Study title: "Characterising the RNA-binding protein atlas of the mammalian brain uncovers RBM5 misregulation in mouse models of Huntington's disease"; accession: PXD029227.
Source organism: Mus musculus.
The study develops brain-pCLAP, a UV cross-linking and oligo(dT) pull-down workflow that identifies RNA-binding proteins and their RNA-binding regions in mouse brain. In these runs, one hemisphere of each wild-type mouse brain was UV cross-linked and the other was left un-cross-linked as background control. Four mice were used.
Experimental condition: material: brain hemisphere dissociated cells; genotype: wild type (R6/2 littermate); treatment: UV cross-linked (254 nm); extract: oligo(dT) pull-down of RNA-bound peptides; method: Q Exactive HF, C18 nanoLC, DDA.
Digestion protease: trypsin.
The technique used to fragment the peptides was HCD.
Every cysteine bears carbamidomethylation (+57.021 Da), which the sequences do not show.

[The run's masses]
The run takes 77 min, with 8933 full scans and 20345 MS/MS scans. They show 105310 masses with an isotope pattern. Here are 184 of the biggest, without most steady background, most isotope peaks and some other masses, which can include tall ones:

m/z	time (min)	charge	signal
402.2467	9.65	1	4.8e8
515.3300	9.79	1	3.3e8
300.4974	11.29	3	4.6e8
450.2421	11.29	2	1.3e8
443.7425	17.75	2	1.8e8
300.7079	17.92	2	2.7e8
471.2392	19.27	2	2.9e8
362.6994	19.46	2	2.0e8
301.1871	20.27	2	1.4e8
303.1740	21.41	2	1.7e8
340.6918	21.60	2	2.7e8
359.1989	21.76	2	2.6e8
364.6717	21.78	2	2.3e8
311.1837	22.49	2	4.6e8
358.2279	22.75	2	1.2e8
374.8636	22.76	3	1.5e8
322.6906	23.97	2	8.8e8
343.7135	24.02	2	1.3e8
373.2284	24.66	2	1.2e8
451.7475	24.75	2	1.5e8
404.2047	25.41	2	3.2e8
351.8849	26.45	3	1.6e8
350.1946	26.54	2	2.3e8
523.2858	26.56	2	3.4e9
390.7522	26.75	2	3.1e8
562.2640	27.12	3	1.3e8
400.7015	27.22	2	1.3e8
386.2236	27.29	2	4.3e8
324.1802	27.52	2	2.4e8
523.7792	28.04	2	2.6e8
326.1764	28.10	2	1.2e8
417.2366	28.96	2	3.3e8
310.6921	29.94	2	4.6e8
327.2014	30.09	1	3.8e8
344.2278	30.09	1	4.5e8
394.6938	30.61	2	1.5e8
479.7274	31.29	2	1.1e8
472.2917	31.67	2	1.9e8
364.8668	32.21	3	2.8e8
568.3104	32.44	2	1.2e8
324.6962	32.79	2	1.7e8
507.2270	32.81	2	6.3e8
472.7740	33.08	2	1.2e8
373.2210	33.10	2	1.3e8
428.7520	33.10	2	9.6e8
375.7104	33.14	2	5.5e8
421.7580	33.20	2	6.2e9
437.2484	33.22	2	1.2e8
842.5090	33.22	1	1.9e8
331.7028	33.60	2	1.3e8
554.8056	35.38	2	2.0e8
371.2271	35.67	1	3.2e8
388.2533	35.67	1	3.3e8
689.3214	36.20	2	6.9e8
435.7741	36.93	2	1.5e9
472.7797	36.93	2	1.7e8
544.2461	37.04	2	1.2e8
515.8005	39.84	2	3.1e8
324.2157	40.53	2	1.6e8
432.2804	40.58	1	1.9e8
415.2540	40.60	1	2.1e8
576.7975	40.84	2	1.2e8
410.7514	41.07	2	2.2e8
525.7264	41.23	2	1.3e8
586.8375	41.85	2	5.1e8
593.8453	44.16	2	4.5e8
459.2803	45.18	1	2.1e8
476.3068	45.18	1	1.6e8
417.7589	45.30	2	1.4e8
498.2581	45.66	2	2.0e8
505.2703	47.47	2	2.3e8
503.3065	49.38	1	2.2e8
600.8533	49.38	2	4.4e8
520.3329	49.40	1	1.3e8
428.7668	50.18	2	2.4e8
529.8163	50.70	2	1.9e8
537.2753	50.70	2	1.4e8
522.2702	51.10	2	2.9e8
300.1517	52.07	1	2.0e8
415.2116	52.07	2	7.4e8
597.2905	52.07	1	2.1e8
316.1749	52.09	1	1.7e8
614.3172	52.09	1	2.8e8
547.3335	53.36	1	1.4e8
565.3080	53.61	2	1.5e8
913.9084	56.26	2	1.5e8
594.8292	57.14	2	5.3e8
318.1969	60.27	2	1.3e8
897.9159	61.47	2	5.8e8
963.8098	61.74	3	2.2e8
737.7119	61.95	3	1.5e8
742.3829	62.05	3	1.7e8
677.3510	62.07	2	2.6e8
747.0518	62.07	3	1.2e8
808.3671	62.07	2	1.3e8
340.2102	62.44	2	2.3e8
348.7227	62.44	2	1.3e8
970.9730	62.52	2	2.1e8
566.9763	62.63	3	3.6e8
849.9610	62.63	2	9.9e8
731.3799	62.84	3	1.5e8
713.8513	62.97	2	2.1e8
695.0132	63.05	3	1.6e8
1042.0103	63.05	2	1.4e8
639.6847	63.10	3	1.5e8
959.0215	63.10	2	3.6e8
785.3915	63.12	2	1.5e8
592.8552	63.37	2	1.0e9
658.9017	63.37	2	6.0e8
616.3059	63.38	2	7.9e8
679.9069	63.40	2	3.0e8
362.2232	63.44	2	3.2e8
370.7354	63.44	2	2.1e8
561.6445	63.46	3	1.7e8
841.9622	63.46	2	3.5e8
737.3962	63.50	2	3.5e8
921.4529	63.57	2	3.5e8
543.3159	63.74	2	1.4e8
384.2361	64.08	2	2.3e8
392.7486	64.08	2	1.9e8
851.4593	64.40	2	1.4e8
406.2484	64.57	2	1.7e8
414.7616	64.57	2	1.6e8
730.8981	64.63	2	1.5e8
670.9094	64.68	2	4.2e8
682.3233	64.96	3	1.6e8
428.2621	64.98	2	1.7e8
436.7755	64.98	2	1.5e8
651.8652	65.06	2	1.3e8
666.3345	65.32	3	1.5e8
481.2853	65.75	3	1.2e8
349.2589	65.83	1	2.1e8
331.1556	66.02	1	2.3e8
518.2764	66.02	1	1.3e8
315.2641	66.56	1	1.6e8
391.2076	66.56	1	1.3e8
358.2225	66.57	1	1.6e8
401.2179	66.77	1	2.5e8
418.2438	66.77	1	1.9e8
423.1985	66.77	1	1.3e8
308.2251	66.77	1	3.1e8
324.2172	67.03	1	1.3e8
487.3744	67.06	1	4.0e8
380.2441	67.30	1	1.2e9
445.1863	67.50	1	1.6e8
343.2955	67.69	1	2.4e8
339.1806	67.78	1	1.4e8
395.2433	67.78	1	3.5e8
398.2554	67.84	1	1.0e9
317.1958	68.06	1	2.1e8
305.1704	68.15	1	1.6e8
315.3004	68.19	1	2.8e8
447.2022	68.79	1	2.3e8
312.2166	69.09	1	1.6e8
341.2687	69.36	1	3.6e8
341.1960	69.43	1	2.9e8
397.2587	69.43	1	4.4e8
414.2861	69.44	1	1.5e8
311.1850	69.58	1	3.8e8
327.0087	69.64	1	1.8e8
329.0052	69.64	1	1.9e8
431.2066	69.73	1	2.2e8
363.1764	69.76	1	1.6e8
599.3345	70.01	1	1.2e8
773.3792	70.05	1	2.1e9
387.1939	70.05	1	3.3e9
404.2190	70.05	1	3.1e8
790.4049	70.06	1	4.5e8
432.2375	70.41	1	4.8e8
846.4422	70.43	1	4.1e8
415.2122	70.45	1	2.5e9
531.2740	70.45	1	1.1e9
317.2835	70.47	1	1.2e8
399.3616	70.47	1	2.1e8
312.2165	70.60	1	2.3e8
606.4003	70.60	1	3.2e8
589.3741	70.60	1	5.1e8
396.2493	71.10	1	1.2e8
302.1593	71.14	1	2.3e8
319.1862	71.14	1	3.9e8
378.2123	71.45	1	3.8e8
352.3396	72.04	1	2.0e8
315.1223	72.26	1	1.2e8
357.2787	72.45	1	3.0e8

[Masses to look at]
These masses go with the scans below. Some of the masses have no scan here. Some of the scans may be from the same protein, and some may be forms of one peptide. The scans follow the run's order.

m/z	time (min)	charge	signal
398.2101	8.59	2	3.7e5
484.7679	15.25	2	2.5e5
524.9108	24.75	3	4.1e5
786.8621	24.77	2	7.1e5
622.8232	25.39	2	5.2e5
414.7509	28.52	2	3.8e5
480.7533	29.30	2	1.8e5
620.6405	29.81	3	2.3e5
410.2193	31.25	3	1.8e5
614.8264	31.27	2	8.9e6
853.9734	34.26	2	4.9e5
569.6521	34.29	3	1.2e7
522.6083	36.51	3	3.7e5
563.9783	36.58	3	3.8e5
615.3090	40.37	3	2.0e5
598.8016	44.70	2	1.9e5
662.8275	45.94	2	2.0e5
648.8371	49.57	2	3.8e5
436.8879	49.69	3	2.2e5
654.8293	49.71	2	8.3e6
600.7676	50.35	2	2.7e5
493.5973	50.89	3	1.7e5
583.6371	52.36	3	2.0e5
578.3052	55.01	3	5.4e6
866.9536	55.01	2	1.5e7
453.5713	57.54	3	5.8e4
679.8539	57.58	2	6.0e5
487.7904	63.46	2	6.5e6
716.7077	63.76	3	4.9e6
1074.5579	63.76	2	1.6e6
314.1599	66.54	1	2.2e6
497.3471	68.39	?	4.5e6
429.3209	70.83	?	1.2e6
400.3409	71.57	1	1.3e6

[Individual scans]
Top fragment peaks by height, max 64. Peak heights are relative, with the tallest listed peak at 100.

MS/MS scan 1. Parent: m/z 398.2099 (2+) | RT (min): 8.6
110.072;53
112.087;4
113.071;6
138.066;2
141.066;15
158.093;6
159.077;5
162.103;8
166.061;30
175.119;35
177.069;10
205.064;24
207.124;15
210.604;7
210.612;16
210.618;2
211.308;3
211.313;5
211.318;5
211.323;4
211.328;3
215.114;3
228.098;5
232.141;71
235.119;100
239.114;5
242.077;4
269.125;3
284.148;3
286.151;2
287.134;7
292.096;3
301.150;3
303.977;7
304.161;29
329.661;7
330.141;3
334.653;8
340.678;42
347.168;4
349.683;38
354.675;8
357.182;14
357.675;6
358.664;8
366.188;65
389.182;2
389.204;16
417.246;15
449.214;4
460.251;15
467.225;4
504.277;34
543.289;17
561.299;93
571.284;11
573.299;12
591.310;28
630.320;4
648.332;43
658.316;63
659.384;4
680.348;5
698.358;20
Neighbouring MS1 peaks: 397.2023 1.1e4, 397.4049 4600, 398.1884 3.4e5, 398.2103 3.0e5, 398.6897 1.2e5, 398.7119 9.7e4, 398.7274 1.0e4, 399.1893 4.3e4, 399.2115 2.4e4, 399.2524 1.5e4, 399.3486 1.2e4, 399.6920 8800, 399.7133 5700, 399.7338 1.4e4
First choice: PHTLDGR 99%
Annotation: 235.119 -> b2+; 561.299 -> y5+; 232.141 -> y2+; 110.072 -> imm. H; 340.678 -> y6-H2O++; 349.683 -> y6++; 175.119 -> y1+; 698.358 -> y6+; 543.289 -> y5-H2O+; 389.204 -> precursor-H2O++; 460.251 -> y4+; 207.124 -> a2+; 158.093 -> y1-NH3+; 680.348 -> y6-H2O+; 239.114 -> int HT; 467.225 -> int HTLD; 347.168 -> y3+; 112.087 -> imm. R-NH3; 330.141 -> y3-NH3+; 215.114 -> y2-NH3+

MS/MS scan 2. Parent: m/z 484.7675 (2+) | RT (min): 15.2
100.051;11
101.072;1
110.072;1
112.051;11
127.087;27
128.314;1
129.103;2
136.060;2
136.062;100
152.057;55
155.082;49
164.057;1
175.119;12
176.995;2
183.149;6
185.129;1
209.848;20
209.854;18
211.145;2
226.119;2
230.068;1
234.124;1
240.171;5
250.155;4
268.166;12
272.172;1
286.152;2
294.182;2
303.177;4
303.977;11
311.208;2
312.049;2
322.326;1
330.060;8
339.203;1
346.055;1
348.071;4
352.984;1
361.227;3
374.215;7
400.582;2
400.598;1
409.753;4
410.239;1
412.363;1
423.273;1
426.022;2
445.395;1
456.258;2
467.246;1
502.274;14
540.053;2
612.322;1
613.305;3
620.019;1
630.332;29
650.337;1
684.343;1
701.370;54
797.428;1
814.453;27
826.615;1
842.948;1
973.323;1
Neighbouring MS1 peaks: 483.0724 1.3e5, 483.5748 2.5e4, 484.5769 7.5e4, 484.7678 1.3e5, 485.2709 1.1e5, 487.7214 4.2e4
First choice: GPLAQQAQR 99%
Annotation: 701.370 -> y6+; 155.082 -> b2+; 630.332 -> y5+; 814.453 -> y7+; 127.087 -> a2+; 502.274 -> y4+; 175.119 -> y1+; 268.166 -> b3+; 374.215 -> y3+; 183.149 -> int PL-CO; 240.171 -> a3+; 250.155 -> b3-H2O+; 303.177 -> y2+; 613.305 -> y5-NH3+; 211.145 -> int PL; 311.208 -> a4+; 456.258 -> y8++; 286.152 -> y2-NH3+; 185.129 -> int LA; 410.239 -> int PLAQ; 339.203 -> b4+; 684.343 -> y6-NH3+; 101.072 -> imm. Q; 797.428 -> y7-NH3+

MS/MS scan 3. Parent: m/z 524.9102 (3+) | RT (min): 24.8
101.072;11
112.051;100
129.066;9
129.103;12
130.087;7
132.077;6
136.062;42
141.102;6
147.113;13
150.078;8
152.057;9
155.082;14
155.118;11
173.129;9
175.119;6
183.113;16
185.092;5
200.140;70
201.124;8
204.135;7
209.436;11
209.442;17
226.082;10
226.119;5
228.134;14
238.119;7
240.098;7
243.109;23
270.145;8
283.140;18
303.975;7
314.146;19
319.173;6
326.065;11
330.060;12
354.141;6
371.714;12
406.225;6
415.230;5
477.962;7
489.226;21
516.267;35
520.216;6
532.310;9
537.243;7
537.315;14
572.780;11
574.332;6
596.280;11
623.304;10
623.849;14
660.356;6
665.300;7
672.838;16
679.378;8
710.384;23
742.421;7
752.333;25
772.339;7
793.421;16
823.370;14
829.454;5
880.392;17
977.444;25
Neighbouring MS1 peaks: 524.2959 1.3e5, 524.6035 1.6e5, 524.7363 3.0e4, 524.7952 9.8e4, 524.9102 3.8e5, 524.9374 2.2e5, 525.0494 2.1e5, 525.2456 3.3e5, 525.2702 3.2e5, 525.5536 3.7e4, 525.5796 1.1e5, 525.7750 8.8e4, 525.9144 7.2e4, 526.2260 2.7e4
First choice: NQAPGQPGASQW[+31.9898]GSR 90%
Annotation: 752.333 -> y6+; 977.444 -> y9+; 243.109 -> b2+; 489.226 -> y9++; 314.146 -> b3+; 283.140 -> int PGQ; 880.392 -> y8+; 823.370 -> y7+; 101.072 -> imm. Q; 596.280 -> b6+; 226.082 -> b2-NH3+; 665.300 -> y5+; 537.243 -> y4+; 520.216 -> y4-NH3+; 175.119 -> y1+; 319.173 -> y3+; 226.119 -> int APG

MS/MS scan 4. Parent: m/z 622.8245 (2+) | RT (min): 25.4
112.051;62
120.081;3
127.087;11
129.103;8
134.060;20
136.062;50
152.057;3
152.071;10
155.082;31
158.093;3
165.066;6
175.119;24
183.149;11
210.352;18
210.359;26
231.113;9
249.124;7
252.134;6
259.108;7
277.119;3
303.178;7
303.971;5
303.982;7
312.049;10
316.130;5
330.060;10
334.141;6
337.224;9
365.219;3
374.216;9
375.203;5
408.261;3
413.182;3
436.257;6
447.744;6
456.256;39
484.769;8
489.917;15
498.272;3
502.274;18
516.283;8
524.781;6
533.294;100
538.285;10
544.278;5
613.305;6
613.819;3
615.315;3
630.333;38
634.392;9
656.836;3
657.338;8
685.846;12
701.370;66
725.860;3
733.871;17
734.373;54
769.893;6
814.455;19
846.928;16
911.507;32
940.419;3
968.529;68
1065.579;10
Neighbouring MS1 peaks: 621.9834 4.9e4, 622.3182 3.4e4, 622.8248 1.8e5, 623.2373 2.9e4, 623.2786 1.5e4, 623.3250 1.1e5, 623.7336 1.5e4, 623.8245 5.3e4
First choice: unassigned

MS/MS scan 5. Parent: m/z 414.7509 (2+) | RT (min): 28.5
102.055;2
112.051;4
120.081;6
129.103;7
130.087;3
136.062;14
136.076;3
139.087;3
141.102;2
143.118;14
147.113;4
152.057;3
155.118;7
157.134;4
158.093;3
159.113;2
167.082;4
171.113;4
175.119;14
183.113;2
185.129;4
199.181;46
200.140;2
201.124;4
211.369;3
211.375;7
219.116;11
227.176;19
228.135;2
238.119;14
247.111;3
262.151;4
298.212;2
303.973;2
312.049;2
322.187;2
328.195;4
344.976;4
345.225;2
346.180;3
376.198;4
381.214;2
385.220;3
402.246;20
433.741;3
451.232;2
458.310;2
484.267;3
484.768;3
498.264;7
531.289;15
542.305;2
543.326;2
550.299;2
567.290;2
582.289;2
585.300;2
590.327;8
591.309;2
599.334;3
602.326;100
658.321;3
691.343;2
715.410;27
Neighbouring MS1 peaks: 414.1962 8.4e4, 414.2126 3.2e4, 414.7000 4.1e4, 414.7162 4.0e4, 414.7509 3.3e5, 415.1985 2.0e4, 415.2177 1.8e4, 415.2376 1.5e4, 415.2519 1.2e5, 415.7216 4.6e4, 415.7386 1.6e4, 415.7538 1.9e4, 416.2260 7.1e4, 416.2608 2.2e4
First choice: ILAEGGIR 99%
Annotation: 602.326 -> y6+; 199.181 -> a2+; 715.410 -> y7+; 402.246 -> y4+; 227.176 -> b2+; 531.289 -> y5+; 175.119 -> y1+; 143.118 -> int GI-CO; 171.113 -> int GI; 328.195 -> y3-NH3+; 157.134 -> int LA-CO; 185.129 -> int LA; 385.220 -> y4-NH3+; 158.093 -> y1-NH3+; 345.225 -> y3+; 585.300 -> y6-NH3+; 102.055 -> imm. E; 298.212 -> b3+; 228.135 -> int GGI

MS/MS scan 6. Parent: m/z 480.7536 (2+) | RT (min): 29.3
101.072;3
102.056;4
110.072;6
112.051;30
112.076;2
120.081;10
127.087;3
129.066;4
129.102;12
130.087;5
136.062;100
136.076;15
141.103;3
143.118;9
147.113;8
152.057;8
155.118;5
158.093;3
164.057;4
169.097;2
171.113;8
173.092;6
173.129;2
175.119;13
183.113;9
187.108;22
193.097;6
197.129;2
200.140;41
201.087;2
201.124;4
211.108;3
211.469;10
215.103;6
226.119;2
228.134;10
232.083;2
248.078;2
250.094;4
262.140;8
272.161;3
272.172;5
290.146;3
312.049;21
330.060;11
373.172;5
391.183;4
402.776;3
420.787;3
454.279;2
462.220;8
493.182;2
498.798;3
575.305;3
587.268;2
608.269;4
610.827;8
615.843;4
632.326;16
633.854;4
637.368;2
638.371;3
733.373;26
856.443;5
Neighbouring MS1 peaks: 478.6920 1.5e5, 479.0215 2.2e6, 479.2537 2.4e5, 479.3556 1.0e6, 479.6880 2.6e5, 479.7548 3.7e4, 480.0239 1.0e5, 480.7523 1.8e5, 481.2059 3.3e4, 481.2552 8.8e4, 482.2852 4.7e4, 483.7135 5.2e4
First choice: NLTGLAEDK 99%
Annotation: 200.140 -> a2+; 733.373 -> y7+; 632.326 -> y6+; 129.102 -> y1-H2O+; 228.134 -> b2+; 262.140 -> y2+; 462.220 -> y4+; 147.113 -> y1+; 373.172 -> y3-H2O+; 130.087 -> y1-NH3+; 391.183 -> y3+; 102.056 -> imm. E; 272.161 -> int LTG; 211.108 -> b2-NH3+; 575.305 -> y5+

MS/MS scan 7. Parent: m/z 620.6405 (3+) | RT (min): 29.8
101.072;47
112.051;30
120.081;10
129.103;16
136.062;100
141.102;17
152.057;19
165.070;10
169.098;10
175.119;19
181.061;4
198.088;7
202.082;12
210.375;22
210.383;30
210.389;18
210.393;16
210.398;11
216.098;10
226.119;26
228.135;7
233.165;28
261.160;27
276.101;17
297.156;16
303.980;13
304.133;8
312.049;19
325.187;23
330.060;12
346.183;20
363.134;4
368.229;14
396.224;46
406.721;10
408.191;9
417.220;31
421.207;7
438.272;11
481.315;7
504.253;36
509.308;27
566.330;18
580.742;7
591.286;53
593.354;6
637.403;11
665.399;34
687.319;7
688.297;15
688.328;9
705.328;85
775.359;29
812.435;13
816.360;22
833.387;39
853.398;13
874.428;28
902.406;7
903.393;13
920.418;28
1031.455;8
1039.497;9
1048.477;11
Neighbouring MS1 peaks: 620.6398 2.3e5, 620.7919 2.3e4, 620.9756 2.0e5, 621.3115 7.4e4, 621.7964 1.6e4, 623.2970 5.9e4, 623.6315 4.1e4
First choice: APQVIGVM[+15.9949]QSQNSSAGNR 99%
Annotation: 705.328 -> y7+; 591.286 -> y6+; 101.072 -> imm. Q; 396.224 -> b4+; 833.387 -> y8+; 504.253 -> y5+; 665.399 -> b7+; 417.220 -> y4+; 920.418 -> y9+; 509.308 -> b5+; 226.119 -> int PQ; 325.187 -> int PQV; 816.360 -> y8-NH3+; 346.183 -> y3+; 175.119 -> y1+; 566.330 -> b6+; 141.102 -> a2+; 276.101 -> int M[+15.9949]Q; 297.156 -> b3+; 688.297 -> y7-NH3+; 368.229 -> a4+; 812.435 -> b8+; 903.393 -> y9-NH3+; 202.082 -> int NS; 637.403 -> a7+; 438.272 -> int PQVI; 1048.477 -> y10+; 169.098 -> b2+; 216.098 -> int QS; 408.191 -> y8-H2O++; 304.133 -> int GVM[+15.9949]; 1031.455 -> y10-NH3+; 481.315 -> a5+; 198.088 -> int QS-H2O; 228.135 -> int QV; 687.319 -> y7-H2O+; 902.406 -> y9-H2O+; 363.134 -> int M[+15.9949]QS

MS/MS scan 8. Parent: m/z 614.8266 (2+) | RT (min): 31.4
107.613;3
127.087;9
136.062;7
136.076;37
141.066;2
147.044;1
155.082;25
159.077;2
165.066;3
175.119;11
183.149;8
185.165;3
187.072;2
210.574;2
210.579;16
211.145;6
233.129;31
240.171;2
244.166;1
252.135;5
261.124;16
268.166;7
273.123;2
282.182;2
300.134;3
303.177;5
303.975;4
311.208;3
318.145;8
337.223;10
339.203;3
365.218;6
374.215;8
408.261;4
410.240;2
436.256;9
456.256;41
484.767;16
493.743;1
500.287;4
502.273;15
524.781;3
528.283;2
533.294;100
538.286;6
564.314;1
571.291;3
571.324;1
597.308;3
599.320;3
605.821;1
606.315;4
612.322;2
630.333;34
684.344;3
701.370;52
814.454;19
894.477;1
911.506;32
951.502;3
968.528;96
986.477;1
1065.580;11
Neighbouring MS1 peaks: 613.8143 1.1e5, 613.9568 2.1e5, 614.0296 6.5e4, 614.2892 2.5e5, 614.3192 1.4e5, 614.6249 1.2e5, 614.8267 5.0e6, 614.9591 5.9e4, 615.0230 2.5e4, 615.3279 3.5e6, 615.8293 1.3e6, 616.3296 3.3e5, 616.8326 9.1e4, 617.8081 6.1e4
Compared with scan 2, this peptide measures about 260.12 Da heavier. Shared peaks include that scan's y1+, y2+, y3+, y4+, y5+, y6+, y7+ and y8++. Shifted by that mass: that scan's b3+ to 528.283 (b5+ here), b4+ to 599.320 (b6+ here).
First choice: YPGPLAQQAQR 99%
Annotation: 533.294 -> y10++; 968.528 -> y9+; 701.370 -> y6+; 456.256 -> y8++; 136.076 -> imm. Y; 630.333 -> y5+; 911.506 -> y8+; 233.129 -> a2+; 155.082 -> int PG; 814.454 -> y7+; 261.124 -> b2+; 484.767 -> y9++; 502.273 -> y4+; 175.119 -> y1+; 1065.580 -> y10+; 127.087 -> int PG-CO; 436.256 -> int PGPLA; 183.149 -> int PL-CO; 318.145 -> b3+; 374.215 -> y3+; 268.166 -> int GPL; 365.218 -> int PGPL; 211.145 -> int PL; 303.177 -> y2+; 252.135 -> int PGP; 606.315 -> precursor-NH3++; 500.287 -> a5+; 339.203 -> int GPLA; 524.781 -> y10-NH3++; 951.502 -> y9-NH3+; 684.344 -> y6-NH3+; 599.320 -> b6+; 300.134 -> b3-H2O+; 410.240 -> int PLAQ; 282.182 -> int PLA; 528.283 -> b5+; 564.314 -> int PGPLAQ; 894.477 -> y8-NH3+; 571.324 -> a6+; 605.821 -> precursor-H2O++

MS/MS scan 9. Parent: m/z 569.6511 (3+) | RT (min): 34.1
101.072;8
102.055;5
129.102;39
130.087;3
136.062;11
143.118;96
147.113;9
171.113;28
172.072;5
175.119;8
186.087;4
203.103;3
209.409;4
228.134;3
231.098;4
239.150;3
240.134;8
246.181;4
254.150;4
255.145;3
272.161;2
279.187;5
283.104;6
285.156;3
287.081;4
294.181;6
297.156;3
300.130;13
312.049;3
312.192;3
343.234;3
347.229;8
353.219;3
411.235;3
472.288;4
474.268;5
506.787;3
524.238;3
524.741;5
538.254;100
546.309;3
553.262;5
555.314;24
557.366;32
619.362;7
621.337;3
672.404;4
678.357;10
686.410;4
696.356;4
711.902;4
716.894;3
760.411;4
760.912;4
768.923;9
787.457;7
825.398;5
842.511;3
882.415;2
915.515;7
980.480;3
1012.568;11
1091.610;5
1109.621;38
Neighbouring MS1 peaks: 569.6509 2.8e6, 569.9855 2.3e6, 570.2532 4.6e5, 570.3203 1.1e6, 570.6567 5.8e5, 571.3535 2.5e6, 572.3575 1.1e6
First choice: GLNGQKPPGATEPITVK 99%
Annotation: 143.118 -> a2+; 129.102 -> y1-H2O+; 1109.621 -> y11+; 557.366 -> y5+; 171.113 -> b2+; 555.314 -> y11++; 300.130 -> int NGQ; 1012.568 -> y10+; 678.357 -> b7-NH3+; 147.113 -> y1+; 768.923 -> y15++; 347.229 -> y3+; 101.072 -> imm. Q; 787.457 -> y7+; 619.362 -> y12++; 915.515 -> y9+; 294.181 -> int PIT-H2O; 172.072 -> int NG; 279.187 -> y5++; 1091.610 -> y11-H2O+; 553.262 -> int PPGATE; 102.055 -> imm. E; 711.902 -> y14++; 231.098 -> int TE; 760.912 -> y15-NH3++ iso1; 186.087 -> int GQ; 760.411 -> y15-NH3++; 246.181 -> y2+; 686.410 -> y6+; 130.087 -> y1-NH3+; 312.192 -> int PIT; 285.156 -> b3+; 506.787 -> y10++; 546.309 -> y11-H2O++; 203.103 -> int TE-CO; 228.134 -> int LN; 411.235 -> int GQKP

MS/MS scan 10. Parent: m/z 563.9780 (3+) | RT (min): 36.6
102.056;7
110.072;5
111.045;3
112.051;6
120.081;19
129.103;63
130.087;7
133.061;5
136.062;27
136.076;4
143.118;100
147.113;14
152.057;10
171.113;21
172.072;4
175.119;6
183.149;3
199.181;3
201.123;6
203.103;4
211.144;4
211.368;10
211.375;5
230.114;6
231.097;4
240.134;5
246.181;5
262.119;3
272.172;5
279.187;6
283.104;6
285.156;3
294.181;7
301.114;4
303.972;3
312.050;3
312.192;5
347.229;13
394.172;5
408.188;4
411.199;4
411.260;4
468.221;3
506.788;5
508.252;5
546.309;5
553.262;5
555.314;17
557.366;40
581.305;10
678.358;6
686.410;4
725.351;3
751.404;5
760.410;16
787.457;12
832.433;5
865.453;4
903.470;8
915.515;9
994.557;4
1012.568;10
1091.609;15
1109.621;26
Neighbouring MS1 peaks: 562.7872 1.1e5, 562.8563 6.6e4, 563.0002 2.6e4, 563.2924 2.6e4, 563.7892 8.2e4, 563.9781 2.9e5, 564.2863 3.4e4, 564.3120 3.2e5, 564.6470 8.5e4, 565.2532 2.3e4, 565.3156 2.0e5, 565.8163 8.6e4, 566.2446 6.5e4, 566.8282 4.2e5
Relative to scan 9, the neutral mass is about 17.02 Da lighter. Recurring here: scan 9's y5++, y6+, y7+, y9+, y10+, y10++, y11+ and y11++. Shifted by that mass, divided by the ion's charge: scan 9's y15++ to 760.410.
First choice: GLNGQ[-17.0265]KPPGATEPITVK 65%; else GLN[-17.0265]GQKPPGATEPITVK 10%; else something else 25%
Annotation under the best match: 143.118 -> a2+; 129.103 -> y1-H2O+; 557.366 -> y5+; 1109.621 -> y11+; 171.113 -> b2+; 555.314 -> y11++; 760.410 -> y15++; 1091.609 -> y11-H2O+; 147.113 -> y1+; 347.229 -> y3+; 787.457 -> y7+; 1012.568 -> y10+; 581.305 -> b6+; 915.515 -> y9+; 903.470 -> b10+; 102.056 -> imm. E; 294.181 -> int PIT-H2O; 130.087 -> y1-NH3+; 279.187 -> y5++; 230.114 -> int GAT; 201.123 -> int TV; 678.358 -> b7+; 283.104 -> int NGQ[-17.0265]; 553.262 -> int PPGATE; 240.134 -> int Q[-17.0265]K; 546.309 -> y11-H2O++; 506.788 -> y10++; 246.181 -> y2+; 832.433 -> b9+; 312.192 -> int PIT; 751.404 -> y15-H2O++; 231.097 -> int TE; 686.410 -> y6+; 203.103 -> int TE-CO; 211.144 -> int PI; 172.072 -> int NG; 994.557 -> y10-H2O+; 411.260 -> int PITV; 411.199 -> int NGQ[-17.0265]K; 183.149 -> int PI-CO; 285.156 -> b3+

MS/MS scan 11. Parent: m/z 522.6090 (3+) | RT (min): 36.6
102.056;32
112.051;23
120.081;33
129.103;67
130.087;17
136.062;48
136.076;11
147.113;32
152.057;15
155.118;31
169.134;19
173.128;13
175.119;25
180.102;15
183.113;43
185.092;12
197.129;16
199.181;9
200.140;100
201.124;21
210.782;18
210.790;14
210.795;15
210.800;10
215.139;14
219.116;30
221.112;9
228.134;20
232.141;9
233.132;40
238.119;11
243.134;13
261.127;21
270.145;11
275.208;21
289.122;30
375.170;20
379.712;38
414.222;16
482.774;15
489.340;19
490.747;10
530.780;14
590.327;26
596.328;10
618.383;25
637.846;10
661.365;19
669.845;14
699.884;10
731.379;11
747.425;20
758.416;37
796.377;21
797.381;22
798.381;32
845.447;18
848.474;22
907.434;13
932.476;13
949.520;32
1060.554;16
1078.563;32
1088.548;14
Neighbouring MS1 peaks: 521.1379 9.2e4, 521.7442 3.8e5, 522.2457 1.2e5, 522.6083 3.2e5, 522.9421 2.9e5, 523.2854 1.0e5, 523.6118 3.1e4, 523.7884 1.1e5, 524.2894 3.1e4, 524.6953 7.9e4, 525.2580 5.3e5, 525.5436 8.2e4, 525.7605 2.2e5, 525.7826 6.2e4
First choice: NLM[+15.9949]IETTEETIKK 99%
Annotation: 200.140 -> a2+; 129.103 -> y1-H2O+; 102.056 -> imm. E; 1078.563 -> y9+; 147.113 -> y1+; 949.520 -> y8+; 618.383 -> y5+; 848.474 -> y7+; 275.208 -> y2+; 228.134 -> b2+; 375.170 -> b3+; 747.425 -> y6+; 489.340 -> y4+; 130.087 -> y1-NH3+; 1060.554 -> y9-H2O+; 669.845 -> y11++; 530.780 -> y9-H2O++; 596.328 -> y10++; 637.846 -> y11-CH4SO++

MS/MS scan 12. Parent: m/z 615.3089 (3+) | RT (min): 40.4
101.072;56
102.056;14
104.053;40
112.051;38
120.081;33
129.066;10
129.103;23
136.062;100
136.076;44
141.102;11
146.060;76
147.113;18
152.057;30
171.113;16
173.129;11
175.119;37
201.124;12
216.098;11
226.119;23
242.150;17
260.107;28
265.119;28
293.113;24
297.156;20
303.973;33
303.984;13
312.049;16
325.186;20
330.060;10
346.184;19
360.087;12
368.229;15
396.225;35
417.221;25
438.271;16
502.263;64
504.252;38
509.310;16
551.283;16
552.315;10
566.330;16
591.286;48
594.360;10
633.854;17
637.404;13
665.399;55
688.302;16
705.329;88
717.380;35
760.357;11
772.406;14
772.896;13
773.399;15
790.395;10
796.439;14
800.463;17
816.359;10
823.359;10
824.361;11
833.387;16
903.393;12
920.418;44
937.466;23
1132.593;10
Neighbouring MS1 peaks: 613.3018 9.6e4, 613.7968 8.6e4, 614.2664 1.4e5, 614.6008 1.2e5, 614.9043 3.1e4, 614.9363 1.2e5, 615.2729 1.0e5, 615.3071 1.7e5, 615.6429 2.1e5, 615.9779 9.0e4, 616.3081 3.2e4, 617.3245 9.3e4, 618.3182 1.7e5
Relative to scan 7, the neutral mass is about 15.99 Da lighter. Shared peaks include scan 7's y1+, y3+, y4+, y5+, y6+, y7+, y8+ and y9+. Shifted by that mass: that scan's b8+ to 796.439.
First choice: APQVIGVMQSQNSSAGNR 99%
Annotation: 705.329 -> y7+; 101.072 -> imm. Q; 665.399 -> b7+; 591.286 -> y6+; 920.418 -> y9+; 104.053 -> imm. M; 504.252 -> y5+; 175.119 -> y1+; 396.225 -> b4+; 417.221 -> y4+; 297.156 -> b3+; 325.186 -> int PQV; 346.184 -> y3+; 833.387 -> y8+; 688.302 -> y7-NH3+; 509.310 -> b5+; 566.330 -> b6+; 438.271 -> int PQVI; 368.229 -> a4+; 796.439 -> b8+; 637.404 -> a7+; 903.393 -> y9-NH3+; 216.098 -> int SAG; 141.102 -> a2+; 816.359 -> y8-NH3+; 594.360 -> int PQVIGV

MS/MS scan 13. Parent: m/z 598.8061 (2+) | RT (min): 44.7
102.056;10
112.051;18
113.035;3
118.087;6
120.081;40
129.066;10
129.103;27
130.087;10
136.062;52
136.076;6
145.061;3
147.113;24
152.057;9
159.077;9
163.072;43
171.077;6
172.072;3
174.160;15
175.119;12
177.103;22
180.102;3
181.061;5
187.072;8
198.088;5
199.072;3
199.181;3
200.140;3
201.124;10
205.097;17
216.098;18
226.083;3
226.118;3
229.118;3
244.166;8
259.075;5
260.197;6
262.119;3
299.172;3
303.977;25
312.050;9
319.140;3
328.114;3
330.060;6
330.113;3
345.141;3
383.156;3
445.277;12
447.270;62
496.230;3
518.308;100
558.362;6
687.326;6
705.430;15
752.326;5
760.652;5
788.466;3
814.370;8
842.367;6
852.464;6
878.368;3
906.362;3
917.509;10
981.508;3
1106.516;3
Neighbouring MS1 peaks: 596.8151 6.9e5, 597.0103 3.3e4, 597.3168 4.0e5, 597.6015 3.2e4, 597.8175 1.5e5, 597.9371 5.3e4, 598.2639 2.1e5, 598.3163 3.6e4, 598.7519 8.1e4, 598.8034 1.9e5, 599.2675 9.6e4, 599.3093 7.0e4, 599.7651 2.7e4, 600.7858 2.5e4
First choice: TNEM[+15.9949]FINAIK 99%
Annotation: 120.081 -> imm. F; 129.103 -> y1-H2O+; 147.113 -> y1+; 216.098 -> b2+; 705.430 -> y6+; 445.277 -> y4+; 130.087 -> y1-NH3+; 917.509 -> y8-CH4SO+; 102.056 -> imm. E; 852.464 -> y7+; 260.197 -> y2+; 558.362 -> y5+; 752.326 -> b6+; 198.088 -> b2-H2O+; 299.172 -> int INA; 788.466 -> y7-CH4SO+; 345.141 -> b3+; 199.072 -> b2-NH3+; 328.114 -> b3-NH3+; 981.508 -> y8+

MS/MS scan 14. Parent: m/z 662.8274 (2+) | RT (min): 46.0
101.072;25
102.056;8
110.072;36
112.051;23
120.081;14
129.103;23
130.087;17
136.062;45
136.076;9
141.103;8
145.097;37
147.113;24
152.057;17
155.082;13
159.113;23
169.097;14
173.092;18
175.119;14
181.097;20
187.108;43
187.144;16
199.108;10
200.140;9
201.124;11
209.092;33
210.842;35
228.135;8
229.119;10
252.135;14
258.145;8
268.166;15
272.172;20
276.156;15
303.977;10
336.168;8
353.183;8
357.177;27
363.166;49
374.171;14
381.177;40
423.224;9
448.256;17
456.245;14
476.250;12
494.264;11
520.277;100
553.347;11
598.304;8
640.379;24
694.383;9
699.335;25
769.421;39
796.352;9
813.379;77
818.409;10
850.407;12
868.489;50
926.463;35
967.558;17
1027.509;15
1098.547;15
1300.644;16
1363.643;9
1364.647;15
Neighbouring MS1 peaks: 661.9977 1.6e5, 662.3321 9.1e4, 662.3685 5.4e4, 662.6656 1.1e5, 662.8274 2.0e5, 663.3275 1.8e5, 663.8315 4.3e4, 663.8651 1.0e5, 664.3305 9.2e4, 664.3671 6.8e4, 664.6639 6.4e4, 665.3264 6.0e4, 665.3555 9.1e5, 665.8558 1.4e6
First choice: unidentified

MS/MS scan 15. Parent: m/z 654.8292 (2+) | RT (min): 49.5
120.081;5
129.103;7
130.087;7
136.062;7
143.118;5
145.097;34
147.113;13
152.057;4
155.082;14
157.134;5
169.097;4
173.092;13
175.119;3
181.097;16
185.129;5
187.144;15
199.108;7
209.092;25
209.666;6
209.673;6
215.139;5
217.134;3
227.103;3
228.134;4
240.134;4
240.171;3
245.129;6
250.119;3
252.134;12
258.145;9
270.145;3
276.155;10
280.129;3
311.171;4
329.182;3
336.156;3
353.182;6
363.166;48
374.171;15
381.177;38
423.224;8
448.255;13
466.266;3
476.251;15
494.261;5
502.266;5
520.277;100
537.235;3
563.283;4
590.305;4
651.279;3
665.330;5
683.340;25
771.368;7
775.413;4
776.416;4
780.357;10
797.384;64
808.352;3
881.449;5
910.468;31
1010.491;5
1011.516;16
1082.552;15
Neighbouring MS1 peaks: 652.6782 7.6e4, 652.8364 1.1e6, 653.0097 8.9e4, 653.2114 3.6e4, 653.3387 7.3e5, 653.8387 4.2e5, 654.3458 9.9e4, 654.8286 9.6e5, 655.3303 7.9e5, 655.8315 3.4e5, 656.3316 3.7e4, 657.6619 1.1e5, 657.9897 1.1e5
First choice: EPATINYPFEK 99%
Annotation: 520.277 -> y4+; 797.384 -> y6+; 381.177 -> b4-H2O+; 145.097 -> int AT-CO; 910.468 -> y7+; 683.340 -> y5+; 209.092 -> b2-H2O+; 1011.516 -> y8+; 374.171 -> int PFE; 1082.552 -> y9+; 187.144 -> int TI-CO; 155.082 -> int AT-H2O; 147.113 -> y1+; 173.092 -> int AT; 276.155 -> y2+; 780.357 -> y6-NH3+; 258.145 -> y2-H2O+; 423.224 -> y3+; 199.108 -> a2+; 130.087 -> y1-NH3+; 771.368 -> b7-H2O+; 129.103 -> y1-H2O+; 245.129 -> int PF; 120.081 -> imm. F; 215.139 -> int TI; 494.261 -> b5-H2O+; 502.266 -> y4-H2O+; 665.330 -> y5-H2O+; 169.097 -> int PA; 311.171 -> int TIN-H2O; 590.305 -> y10++; 228.134 -> int IN; 217.134 -> int PF-CO; 329.182 -> int TIN; 537.235 -> int YPFE; 280.129 -> b3-H2O+; 227.103 -> b2+; 270.145 -> a3+

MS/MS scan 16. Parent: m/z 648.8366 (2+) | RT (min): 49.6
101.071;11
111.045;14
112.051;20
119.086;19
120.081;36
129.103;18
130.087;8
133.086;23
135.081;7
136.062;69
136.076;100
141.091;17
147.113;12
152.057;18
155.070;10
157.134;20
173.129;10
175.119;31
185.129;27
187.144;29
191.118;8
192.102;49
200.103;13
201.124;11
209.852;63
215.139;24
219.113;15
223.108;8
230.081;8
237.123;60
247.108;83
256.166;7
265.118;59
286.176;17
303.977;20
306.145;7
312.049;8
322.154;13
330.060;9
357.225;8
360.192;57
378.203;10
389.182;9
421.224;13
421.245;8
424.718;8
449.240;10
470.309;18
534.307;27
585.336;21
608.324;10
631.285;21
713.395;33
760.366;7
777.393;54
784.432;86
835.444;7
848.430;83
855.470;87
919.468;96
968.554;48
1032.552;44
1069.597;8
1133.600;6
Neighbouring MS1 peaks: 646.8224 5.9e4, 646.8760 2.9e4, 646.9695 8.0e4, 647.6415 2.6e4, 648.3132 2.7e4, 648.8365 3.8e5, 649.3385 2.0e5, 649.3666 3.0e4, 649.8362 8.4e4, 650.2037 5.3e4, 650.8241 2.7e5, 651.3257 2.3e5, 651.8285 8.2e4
First choice: YTLAAQDLVM[+15.9949]R 99%
Annotation: 136.076 -> imm. Y; 919.468 -> y8+; 855.470 -> y8-CH4SO+; 784.432 -> y7-CH4SO+; 848.430 -> y7+; 247.108 -> b2-H2O+; 237.123 -> a2+; 265.118 -> b2+; 360.192 -> b3-H2O+; 777.393 -> y6+; 968.554 -> y9-CH4SO+; 1032.552 -> y9+; 713.395 -> y6-CH4SO+; 175.119 -> y1+; 187.144 -> int TL-CO; 185.129 -> int LA; 534.307 -> y4+; 215.139 -> int TL; 585.336 -> y5-CH4SO+; 157.134 -> int LA-CO; 470.309 -> y4-CH4SO+; 286.176 -> int TLA; 322.154 -> y2+; 200.103 -> int AQ; 421.224 -> y3+; 101.071 -> imm. Q; 449.240 -> b4+; 378.203 -> b3+; 357.225 -> y3-CH4SO+; 421.245 -> a4+; 1069.597 -> y10-CH4SO+; 424.718 -> y7++; 256.166 -> int LAA; 760.366 -> y6-NH3+; 1133.600 -> y10+

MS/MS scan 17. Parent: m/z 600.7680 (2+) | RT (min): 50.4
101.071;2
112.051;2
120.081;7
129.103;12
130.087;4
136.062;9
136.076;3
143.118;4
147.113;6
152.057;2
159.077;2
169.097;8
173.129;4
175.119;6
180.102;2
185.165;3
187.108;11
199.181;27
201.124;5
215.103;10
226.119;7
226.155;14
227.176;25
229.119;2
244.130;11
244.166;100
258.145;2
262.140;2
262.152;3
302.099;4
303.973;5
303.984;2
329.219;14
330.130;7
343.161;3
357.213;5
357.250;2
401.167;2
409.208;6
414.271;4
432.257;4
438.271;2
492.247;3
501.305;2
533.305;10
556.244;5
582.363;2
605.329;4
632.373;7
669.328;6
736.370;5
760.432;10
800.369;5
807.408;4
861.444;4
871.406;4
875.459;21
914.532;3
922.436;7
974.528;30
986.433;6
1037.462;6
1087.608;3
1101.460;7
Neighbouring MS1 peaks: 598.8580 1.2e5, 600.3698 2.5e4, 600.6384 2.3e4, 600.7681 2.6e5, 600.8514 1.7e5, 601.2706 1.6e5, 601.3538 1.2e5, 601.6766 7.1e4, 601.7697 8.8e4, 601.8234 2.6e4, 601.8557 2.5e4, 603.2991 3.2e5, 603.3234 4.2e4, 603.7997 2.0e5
First choice: VDDAMLM[+15.9949]FDK 99%
Annotation: 129.103 -> y1-H2O+; 187.108 -> a2+; 244.130 -> y2-H2O+; 215.103 -> b2+; 120.081 -> imm. F; 922.436 -> y8-CH4SO+; 330.130 -> b3+; 1101.460 -> y9+; 147.113 -> y1+; 669.328 -> y5+; 1037.462 -> y9-CH4SO+; 409.208 -> y3+; 986.433 -> y8+; 556.244 -> y4+; 736.370 -> y6-CH4SO+; 800.369 -> y6+; 130.087 -> y1-NH3+; 605.329 -> y5-CH4SO+; 807.408 -> y7-CH4SO+; 871.406 -> y7+; 492.247 -> y4-CH4SO+; 401.167 -> b4+; 262.140 -> y2+
Probably co-isolated: ILVDQVTGISR/2 at m/z 600.85, with 175.119 -> y1+; 227.176 -> b2+; 262.152 -> y2+; 432.257 -> y4+; 533.305 -> y5+; 632.373 -> y6+; 760.432 -> y7+; 875.459 -> y8+; 974.528 -> y9+; 1087.608 -> y10+

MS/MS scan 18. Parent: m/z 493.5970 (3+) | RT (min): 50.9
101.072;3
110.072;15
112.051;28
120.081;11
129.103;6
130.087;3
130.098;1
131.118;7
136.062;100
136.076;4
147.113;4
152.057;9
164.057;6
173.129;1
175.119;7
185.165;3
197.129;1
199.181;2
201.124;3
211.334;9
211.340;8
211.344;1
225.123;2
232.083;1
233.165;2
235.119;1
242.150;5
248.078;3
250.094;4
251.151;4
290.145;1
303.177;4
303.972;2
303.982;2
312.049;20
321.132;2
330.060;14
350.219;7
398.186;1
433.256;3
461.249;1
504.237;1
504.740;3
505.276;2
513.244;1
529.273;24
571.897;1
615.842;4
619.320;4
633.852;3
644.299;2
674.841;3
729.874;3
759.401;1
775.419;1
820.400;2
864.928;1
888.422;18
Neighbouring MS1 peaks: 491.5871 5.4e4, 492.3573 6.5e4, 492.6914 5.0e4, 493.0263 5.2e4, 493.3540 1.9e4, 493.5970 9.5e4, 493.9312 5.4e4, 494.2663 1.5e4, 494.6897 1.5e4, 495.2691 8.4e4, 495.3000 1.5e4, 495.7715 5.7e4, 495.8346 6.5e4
First choice: LQVLHPFDPEQR 99%
Annotation: 529.273 -> y4+; 888.422 -> y7+; 110.072 -> imm. H; 120.081 -> imm. F; 350.219 -> int VLH; 175.119 -> y1+; 242.150 -> b2+; 619.320 -> y10++; 303.177 -> y2+; 674.841 -> y11-NH3++; 101.072 -> imm. Q; 644.299 -> y5+; 225.123 -> b2-NH3+; 504.237 -> y8-H2O++; 513.244 -> y8++

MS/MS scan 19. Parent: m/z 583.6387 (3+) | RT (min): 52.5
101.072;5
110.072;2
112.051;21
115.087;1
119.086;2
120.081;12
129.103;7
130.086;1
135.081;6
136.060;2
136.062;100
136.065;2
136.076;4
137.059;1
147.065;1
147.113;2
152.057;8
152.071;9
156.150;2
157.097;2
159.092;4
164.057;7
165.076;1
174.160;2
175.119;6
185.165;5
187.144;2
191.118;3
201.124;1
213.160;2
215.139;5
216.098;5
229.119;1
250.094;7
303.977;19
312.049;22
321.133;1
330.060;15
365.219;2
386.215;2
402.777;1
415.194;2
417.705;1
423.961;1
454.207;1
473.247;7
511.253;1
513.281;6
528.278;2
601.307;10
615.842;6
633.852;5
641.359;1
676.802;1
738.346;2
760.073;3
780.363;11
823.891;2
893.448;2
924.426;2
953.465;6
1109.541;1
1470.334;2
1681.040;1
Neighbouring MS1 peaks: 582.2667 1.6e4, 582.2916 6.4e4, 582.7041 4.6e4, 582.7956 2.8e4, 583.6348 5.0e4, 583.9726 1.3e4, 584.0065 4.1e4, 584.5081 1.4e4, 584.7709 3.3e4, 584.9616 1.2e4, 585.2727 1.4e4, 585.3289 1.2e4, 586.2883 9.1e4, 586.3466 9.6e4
First choice: no peptide assigned

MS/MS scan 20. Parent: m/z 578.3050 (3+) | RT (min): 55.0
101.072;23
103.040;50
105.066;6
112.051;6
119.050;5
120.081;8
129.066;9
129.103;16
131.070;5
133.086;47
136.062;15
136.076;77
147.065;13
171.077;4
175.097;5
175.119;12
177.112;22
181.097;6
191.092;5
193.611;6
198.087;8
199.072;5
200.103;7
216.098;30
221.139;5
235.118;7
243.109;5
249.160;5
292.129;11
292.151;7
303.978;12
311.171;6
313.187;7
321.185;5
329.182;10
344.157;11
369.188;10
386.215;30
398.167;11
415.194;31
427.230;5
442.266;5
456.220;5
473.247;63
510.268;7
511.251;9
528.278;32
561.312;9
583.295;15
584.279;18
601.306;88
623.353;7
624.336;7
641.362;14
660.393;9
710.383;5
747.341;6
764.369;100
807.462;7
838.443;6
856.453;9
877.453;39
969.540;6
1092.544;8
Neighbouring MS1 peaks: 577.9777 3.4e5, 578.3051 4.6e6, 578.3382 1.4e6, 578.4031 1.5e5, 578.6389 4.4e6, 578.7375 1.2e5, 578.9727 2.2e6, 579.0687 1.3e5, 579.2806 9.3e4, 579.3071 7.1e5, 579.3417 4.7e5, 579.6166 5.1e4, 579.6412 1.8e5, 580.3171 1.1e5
First choice: TNQAILSQLYQSPNR 99%
Annotation: 764.369 -> y6+; 601.306 -> y5+; 136.076 -> imm. Y; 473.247 -> y4+; 877.453 -> y7+; 528.278 -> b5+; 415.194 -> b4+; 386.215 -> y3+; 216.098 -> b2+; 101.072 -> imm. Q; 584.279 -> y5-NH3+; 583.295 -> y5-H2O+; 641.362 -> b6+; 175.119 -> y1+; 398.167 -> b4-NH3+; 344.157 -> b3+; 292.129 -> int YQ; 369.188 -> y3-NH3+; 329.182 -> int LSQ; 511.251 -> b5-NH3+; 856.453 -> b8+; 1092.544 -> y9+; 198.087 -> b2-H2O+; 510.268 -> b5-H2O+; 624.336 -> b6-NH3+; 623.353 -> b6-H2O+; 313.187 -> int QAI; 200.103 -> int QA; 292.151 -> y5-H2O++; 838.443 -> b8-H2O+; 193.611 -> y3++; 311.171 -> int LSQ-H2O; 747.341 -> y6-NH3+; 969.540 -> b9+; 456.220 -> y4-NH3+; 199.072 -> b2-NH3+; 243.109 -> int NQ; 427.230 -> int NQAI; 442.266 -> int ILSQ; 710.383 -> b7-H2O+

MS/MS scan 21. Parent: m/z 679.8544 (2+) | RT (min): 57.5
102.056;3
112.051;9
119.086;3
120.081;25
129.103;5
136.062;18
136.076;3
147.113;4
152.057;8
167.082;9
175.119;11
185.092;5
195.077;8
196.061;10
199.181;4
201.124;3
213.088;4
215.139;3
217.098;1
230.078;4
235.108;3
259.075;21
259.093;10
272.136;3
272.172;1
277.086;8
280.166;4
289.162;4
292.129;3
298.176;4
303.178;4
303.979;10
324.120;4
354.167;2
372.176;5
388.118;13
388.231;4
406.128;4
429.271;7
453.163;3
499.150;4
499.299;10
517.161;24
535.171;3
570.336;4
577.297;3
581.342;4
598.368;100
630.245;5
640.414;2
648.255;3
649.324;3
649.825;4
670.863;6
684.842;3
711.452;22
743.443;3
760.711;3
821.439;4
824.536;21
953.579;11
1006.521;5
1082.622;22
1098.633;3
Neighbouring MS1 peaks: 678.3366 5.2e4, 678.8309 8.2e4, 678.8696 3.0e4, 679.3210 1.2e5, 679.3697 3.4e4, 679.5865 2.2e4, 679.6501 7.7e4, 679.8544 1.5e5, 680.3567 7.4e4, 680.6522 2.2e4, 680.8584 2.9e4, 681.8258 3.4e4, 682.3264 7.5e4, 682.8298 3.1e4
First choice: EM[+15.9949]EELIPLVNR 99%
Annotation: 598.368 -> y5+; 517.161 -> b4-H2O+; 1082.622 -> y9+; 711.452 -> y6+; 824.536 -> y7+; 259.075 -> b2-H2O+; 388.118 -> b3-H2O+; 953.579 -> y8+; 175.119 -> y1+; 259.093 -> int EE; 277.086 -> b2+; 630.245 -> b5-H2O+; 372.176 -> int EEL; 213.088 -> b2-CH4SO+; 388.231 -> y3+; 289.162 -> y2+; 581.342 -> y5-NH3+; 406.128 -> b3+; 648.255 -> b5+; 102.056 -> a1+; 535.171 -> b4+; 272.136 -> y2-NH3+; 354.167 -> int EEL-H2O

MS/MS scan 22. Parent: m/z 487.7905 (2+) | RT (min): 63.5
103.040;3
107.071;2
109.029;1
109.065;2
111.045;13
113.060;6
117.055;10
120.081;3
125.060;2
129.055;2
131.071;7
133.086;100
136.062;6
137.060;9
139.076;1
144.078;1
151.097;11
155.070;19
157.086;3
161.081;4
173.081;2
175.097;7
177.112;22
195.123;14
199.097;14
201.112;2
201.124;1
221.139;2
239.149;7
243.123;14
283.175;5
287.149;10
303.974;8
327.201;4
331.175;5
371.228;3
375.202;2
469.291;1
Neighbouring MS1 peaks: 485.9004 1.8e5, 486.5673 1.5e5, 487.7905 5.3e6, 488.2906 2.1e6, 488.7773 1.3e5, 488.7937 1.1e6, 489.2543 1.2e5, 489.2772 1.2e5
First choice: unknown

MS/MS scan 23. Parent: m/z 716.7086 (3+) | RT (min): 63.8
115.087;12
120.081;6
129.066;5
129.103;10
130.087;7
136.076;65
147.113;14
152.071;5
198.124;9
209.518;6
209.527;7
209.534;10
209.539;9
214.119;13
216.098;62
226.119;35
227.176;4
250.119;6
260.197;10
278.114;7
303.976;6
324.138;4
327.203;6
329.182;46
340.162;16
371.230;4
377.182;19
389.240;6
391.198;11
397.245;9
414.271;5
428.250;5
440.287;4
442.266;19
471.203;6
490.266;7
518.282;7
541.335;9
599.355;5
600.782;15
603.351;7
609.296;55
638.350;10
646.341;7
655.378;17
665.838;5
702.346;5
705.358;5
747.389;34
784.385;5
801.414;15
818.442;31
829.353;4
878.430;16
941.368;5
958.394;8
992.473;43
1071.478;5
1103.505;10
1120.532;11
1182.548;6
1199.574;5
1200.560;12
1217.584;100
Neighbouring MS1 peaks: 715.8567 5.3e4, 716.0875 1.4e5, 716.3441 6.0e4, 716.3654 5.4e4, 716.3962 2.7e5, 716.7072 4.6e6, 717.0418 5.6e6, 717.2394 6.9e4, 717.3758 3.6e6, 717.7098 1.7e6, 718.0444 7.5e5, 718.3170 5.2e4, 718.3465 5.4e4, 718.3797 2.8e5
First choice: TNLIVNYLPQNMTQEELK 99%
Annotation: 1217.584 -> y10+; 136.076 -> imm. Y; 216.098 -> b2+; 609.296 -> y10++; 329.182 -> b3+; 992.473 -> y8+; 226.119 -> int PQ; 747.389 -> y6+; 818.442 -> b7+; 442.266 -> b4+; 377.182 -> int VNY; 655.378 -> b6+; 878.430 -> y7+; 340.162 -> int PQN; 801.414 -> b7-NH3+; 600.782 -> y10-NH3++; 147.113 -> y1+; 214.119 -> int VN; 1200.560 -> y10-NH3+; 391.198 -> int NYL; 1120.532 -> y9+; 1103.505 -> y9-NH3+; 260.197 -> y2+; 129.103 -> y1-H2O+; 638.350 -> b6-NH3+; 541.335 -> b5+; 198.124 -> int PQ-CO; 490.266 -> int IVNY; 646.341 -> y5+; 518.282 -> y4+; 278.114 -> int NY; 130.087 -> y1-NH3+; 389.240 -> y3+; 250.119 -> int NY-CO; 327.203 -> int IVN; 471.203 -> int PQNM; 665.838 -> y11++; 1199.574 -> y10-H2O+; 414.271 -> a4+; 227.176 -> int LI; 371.230 -> y3-H2O+; 440.287 -> int NLIV

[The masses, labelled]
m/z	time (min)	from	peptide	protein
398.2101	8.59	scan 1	PHTLDGR	Dazap1
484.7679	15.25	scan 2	GPLAQQAQR	Elavl2
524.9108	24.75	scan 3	NQAPGQPGASQW[+31.9898]GSR	Dazap1
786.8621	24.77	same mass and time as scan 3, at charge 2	NQAPGQPGASQW[+31.9898]GSR	Dazap1
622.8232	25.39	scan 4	not assigned	-
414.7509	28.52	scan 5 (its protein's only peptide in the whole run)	ILAEGGIR	Slc25a27 (rests on one peptide)
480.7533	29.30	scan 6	NLTGLAEDK	Mkrn2
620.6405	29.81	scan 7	APQVIGVM[+15.9949]QSQNSSAGNR	Cpsf4
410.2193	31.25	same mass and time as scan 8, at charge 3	YPGPLAQQAQR	Elavl2
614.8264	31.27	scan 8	YPGPLAQQAQR	Elavl2
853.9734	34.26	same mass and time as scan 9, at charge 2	GLNGQKPPGATEPITVK	Elavl2
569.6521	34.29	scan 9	GLNGQKPPGATEPITVK	Elavl2
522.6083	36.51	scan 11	NLM[+15.9949]IETTEETIKK	Rbm47
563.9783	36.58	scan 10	GLNGQ[-17.0265]KPPGATEPITVK (uncertain)	Elavl2, if the peptide is right
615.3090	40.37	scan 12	APQVIGVMQSQNSSAGNR	Cpsf4
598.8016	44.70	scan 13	TNEM[+15.9949]FINAIK	Arfgef1
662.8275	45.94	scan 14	not assigned	-
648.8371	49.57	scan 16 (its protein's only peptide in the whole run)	YTLAAQDLVM[+15.9949]R	Ppm1h (rests on one peptide)
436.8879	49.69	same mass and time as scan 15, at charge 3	EPATINYPFEK	Ndufs8
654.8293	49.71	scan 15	EPATINYPFEK	Ndufs8
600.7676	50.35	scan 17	VDDAMLM[+15.9949]FDK	Msi1
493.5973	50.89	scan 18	LQVLHPFDPEQR	Mkrn2
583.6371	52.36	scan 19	not assigned	-
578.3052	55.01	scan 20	TNQAILSQLYQSPNR	Elavl2
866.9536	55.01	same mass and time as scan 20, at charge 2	TNQAILSQLYQSPNR	Elavl2
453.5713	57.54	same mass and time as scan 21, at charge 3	EM[+15.9949]EELIPLVNR	Dnm3
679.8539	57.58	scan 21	EM[+15.9949]EELIPLVNR	Dnm3
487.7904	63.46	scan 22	not assigned	-
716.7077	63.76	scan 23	TNLIVNYLPQNMTQEELK	Elavl2
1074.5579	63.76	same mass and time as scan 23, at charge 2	TNLIVNYLPQNMTQEELK	Elavl2
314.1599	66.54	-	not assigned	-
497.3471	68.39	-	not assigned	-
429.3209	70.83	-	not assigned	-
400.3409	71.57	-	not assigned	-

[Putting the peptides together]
- Scans 1 and 3: 2 peptides of DAZ-associated protein 1 (Dazap1, Q9JII5). These scans cover residues 72-78 and 195-209 of its 406 residues.
- Scans 2, 8, 9, 20 and 23: 5 peptides of ELAV-like protein 2 (Elavl2, Q60899). These scans cover residues 39-56, 185-201, 210-224 and 226-236 of its 360 residues. Scan 10 may belong here too.
- Scans 6 and 18: 2 peptides of E3 ubiquitin-protein ligase makorin-2 (Mkrn2, Q9ERV1). These scans cover residues 113-121 and 198-209 of its 416 residues.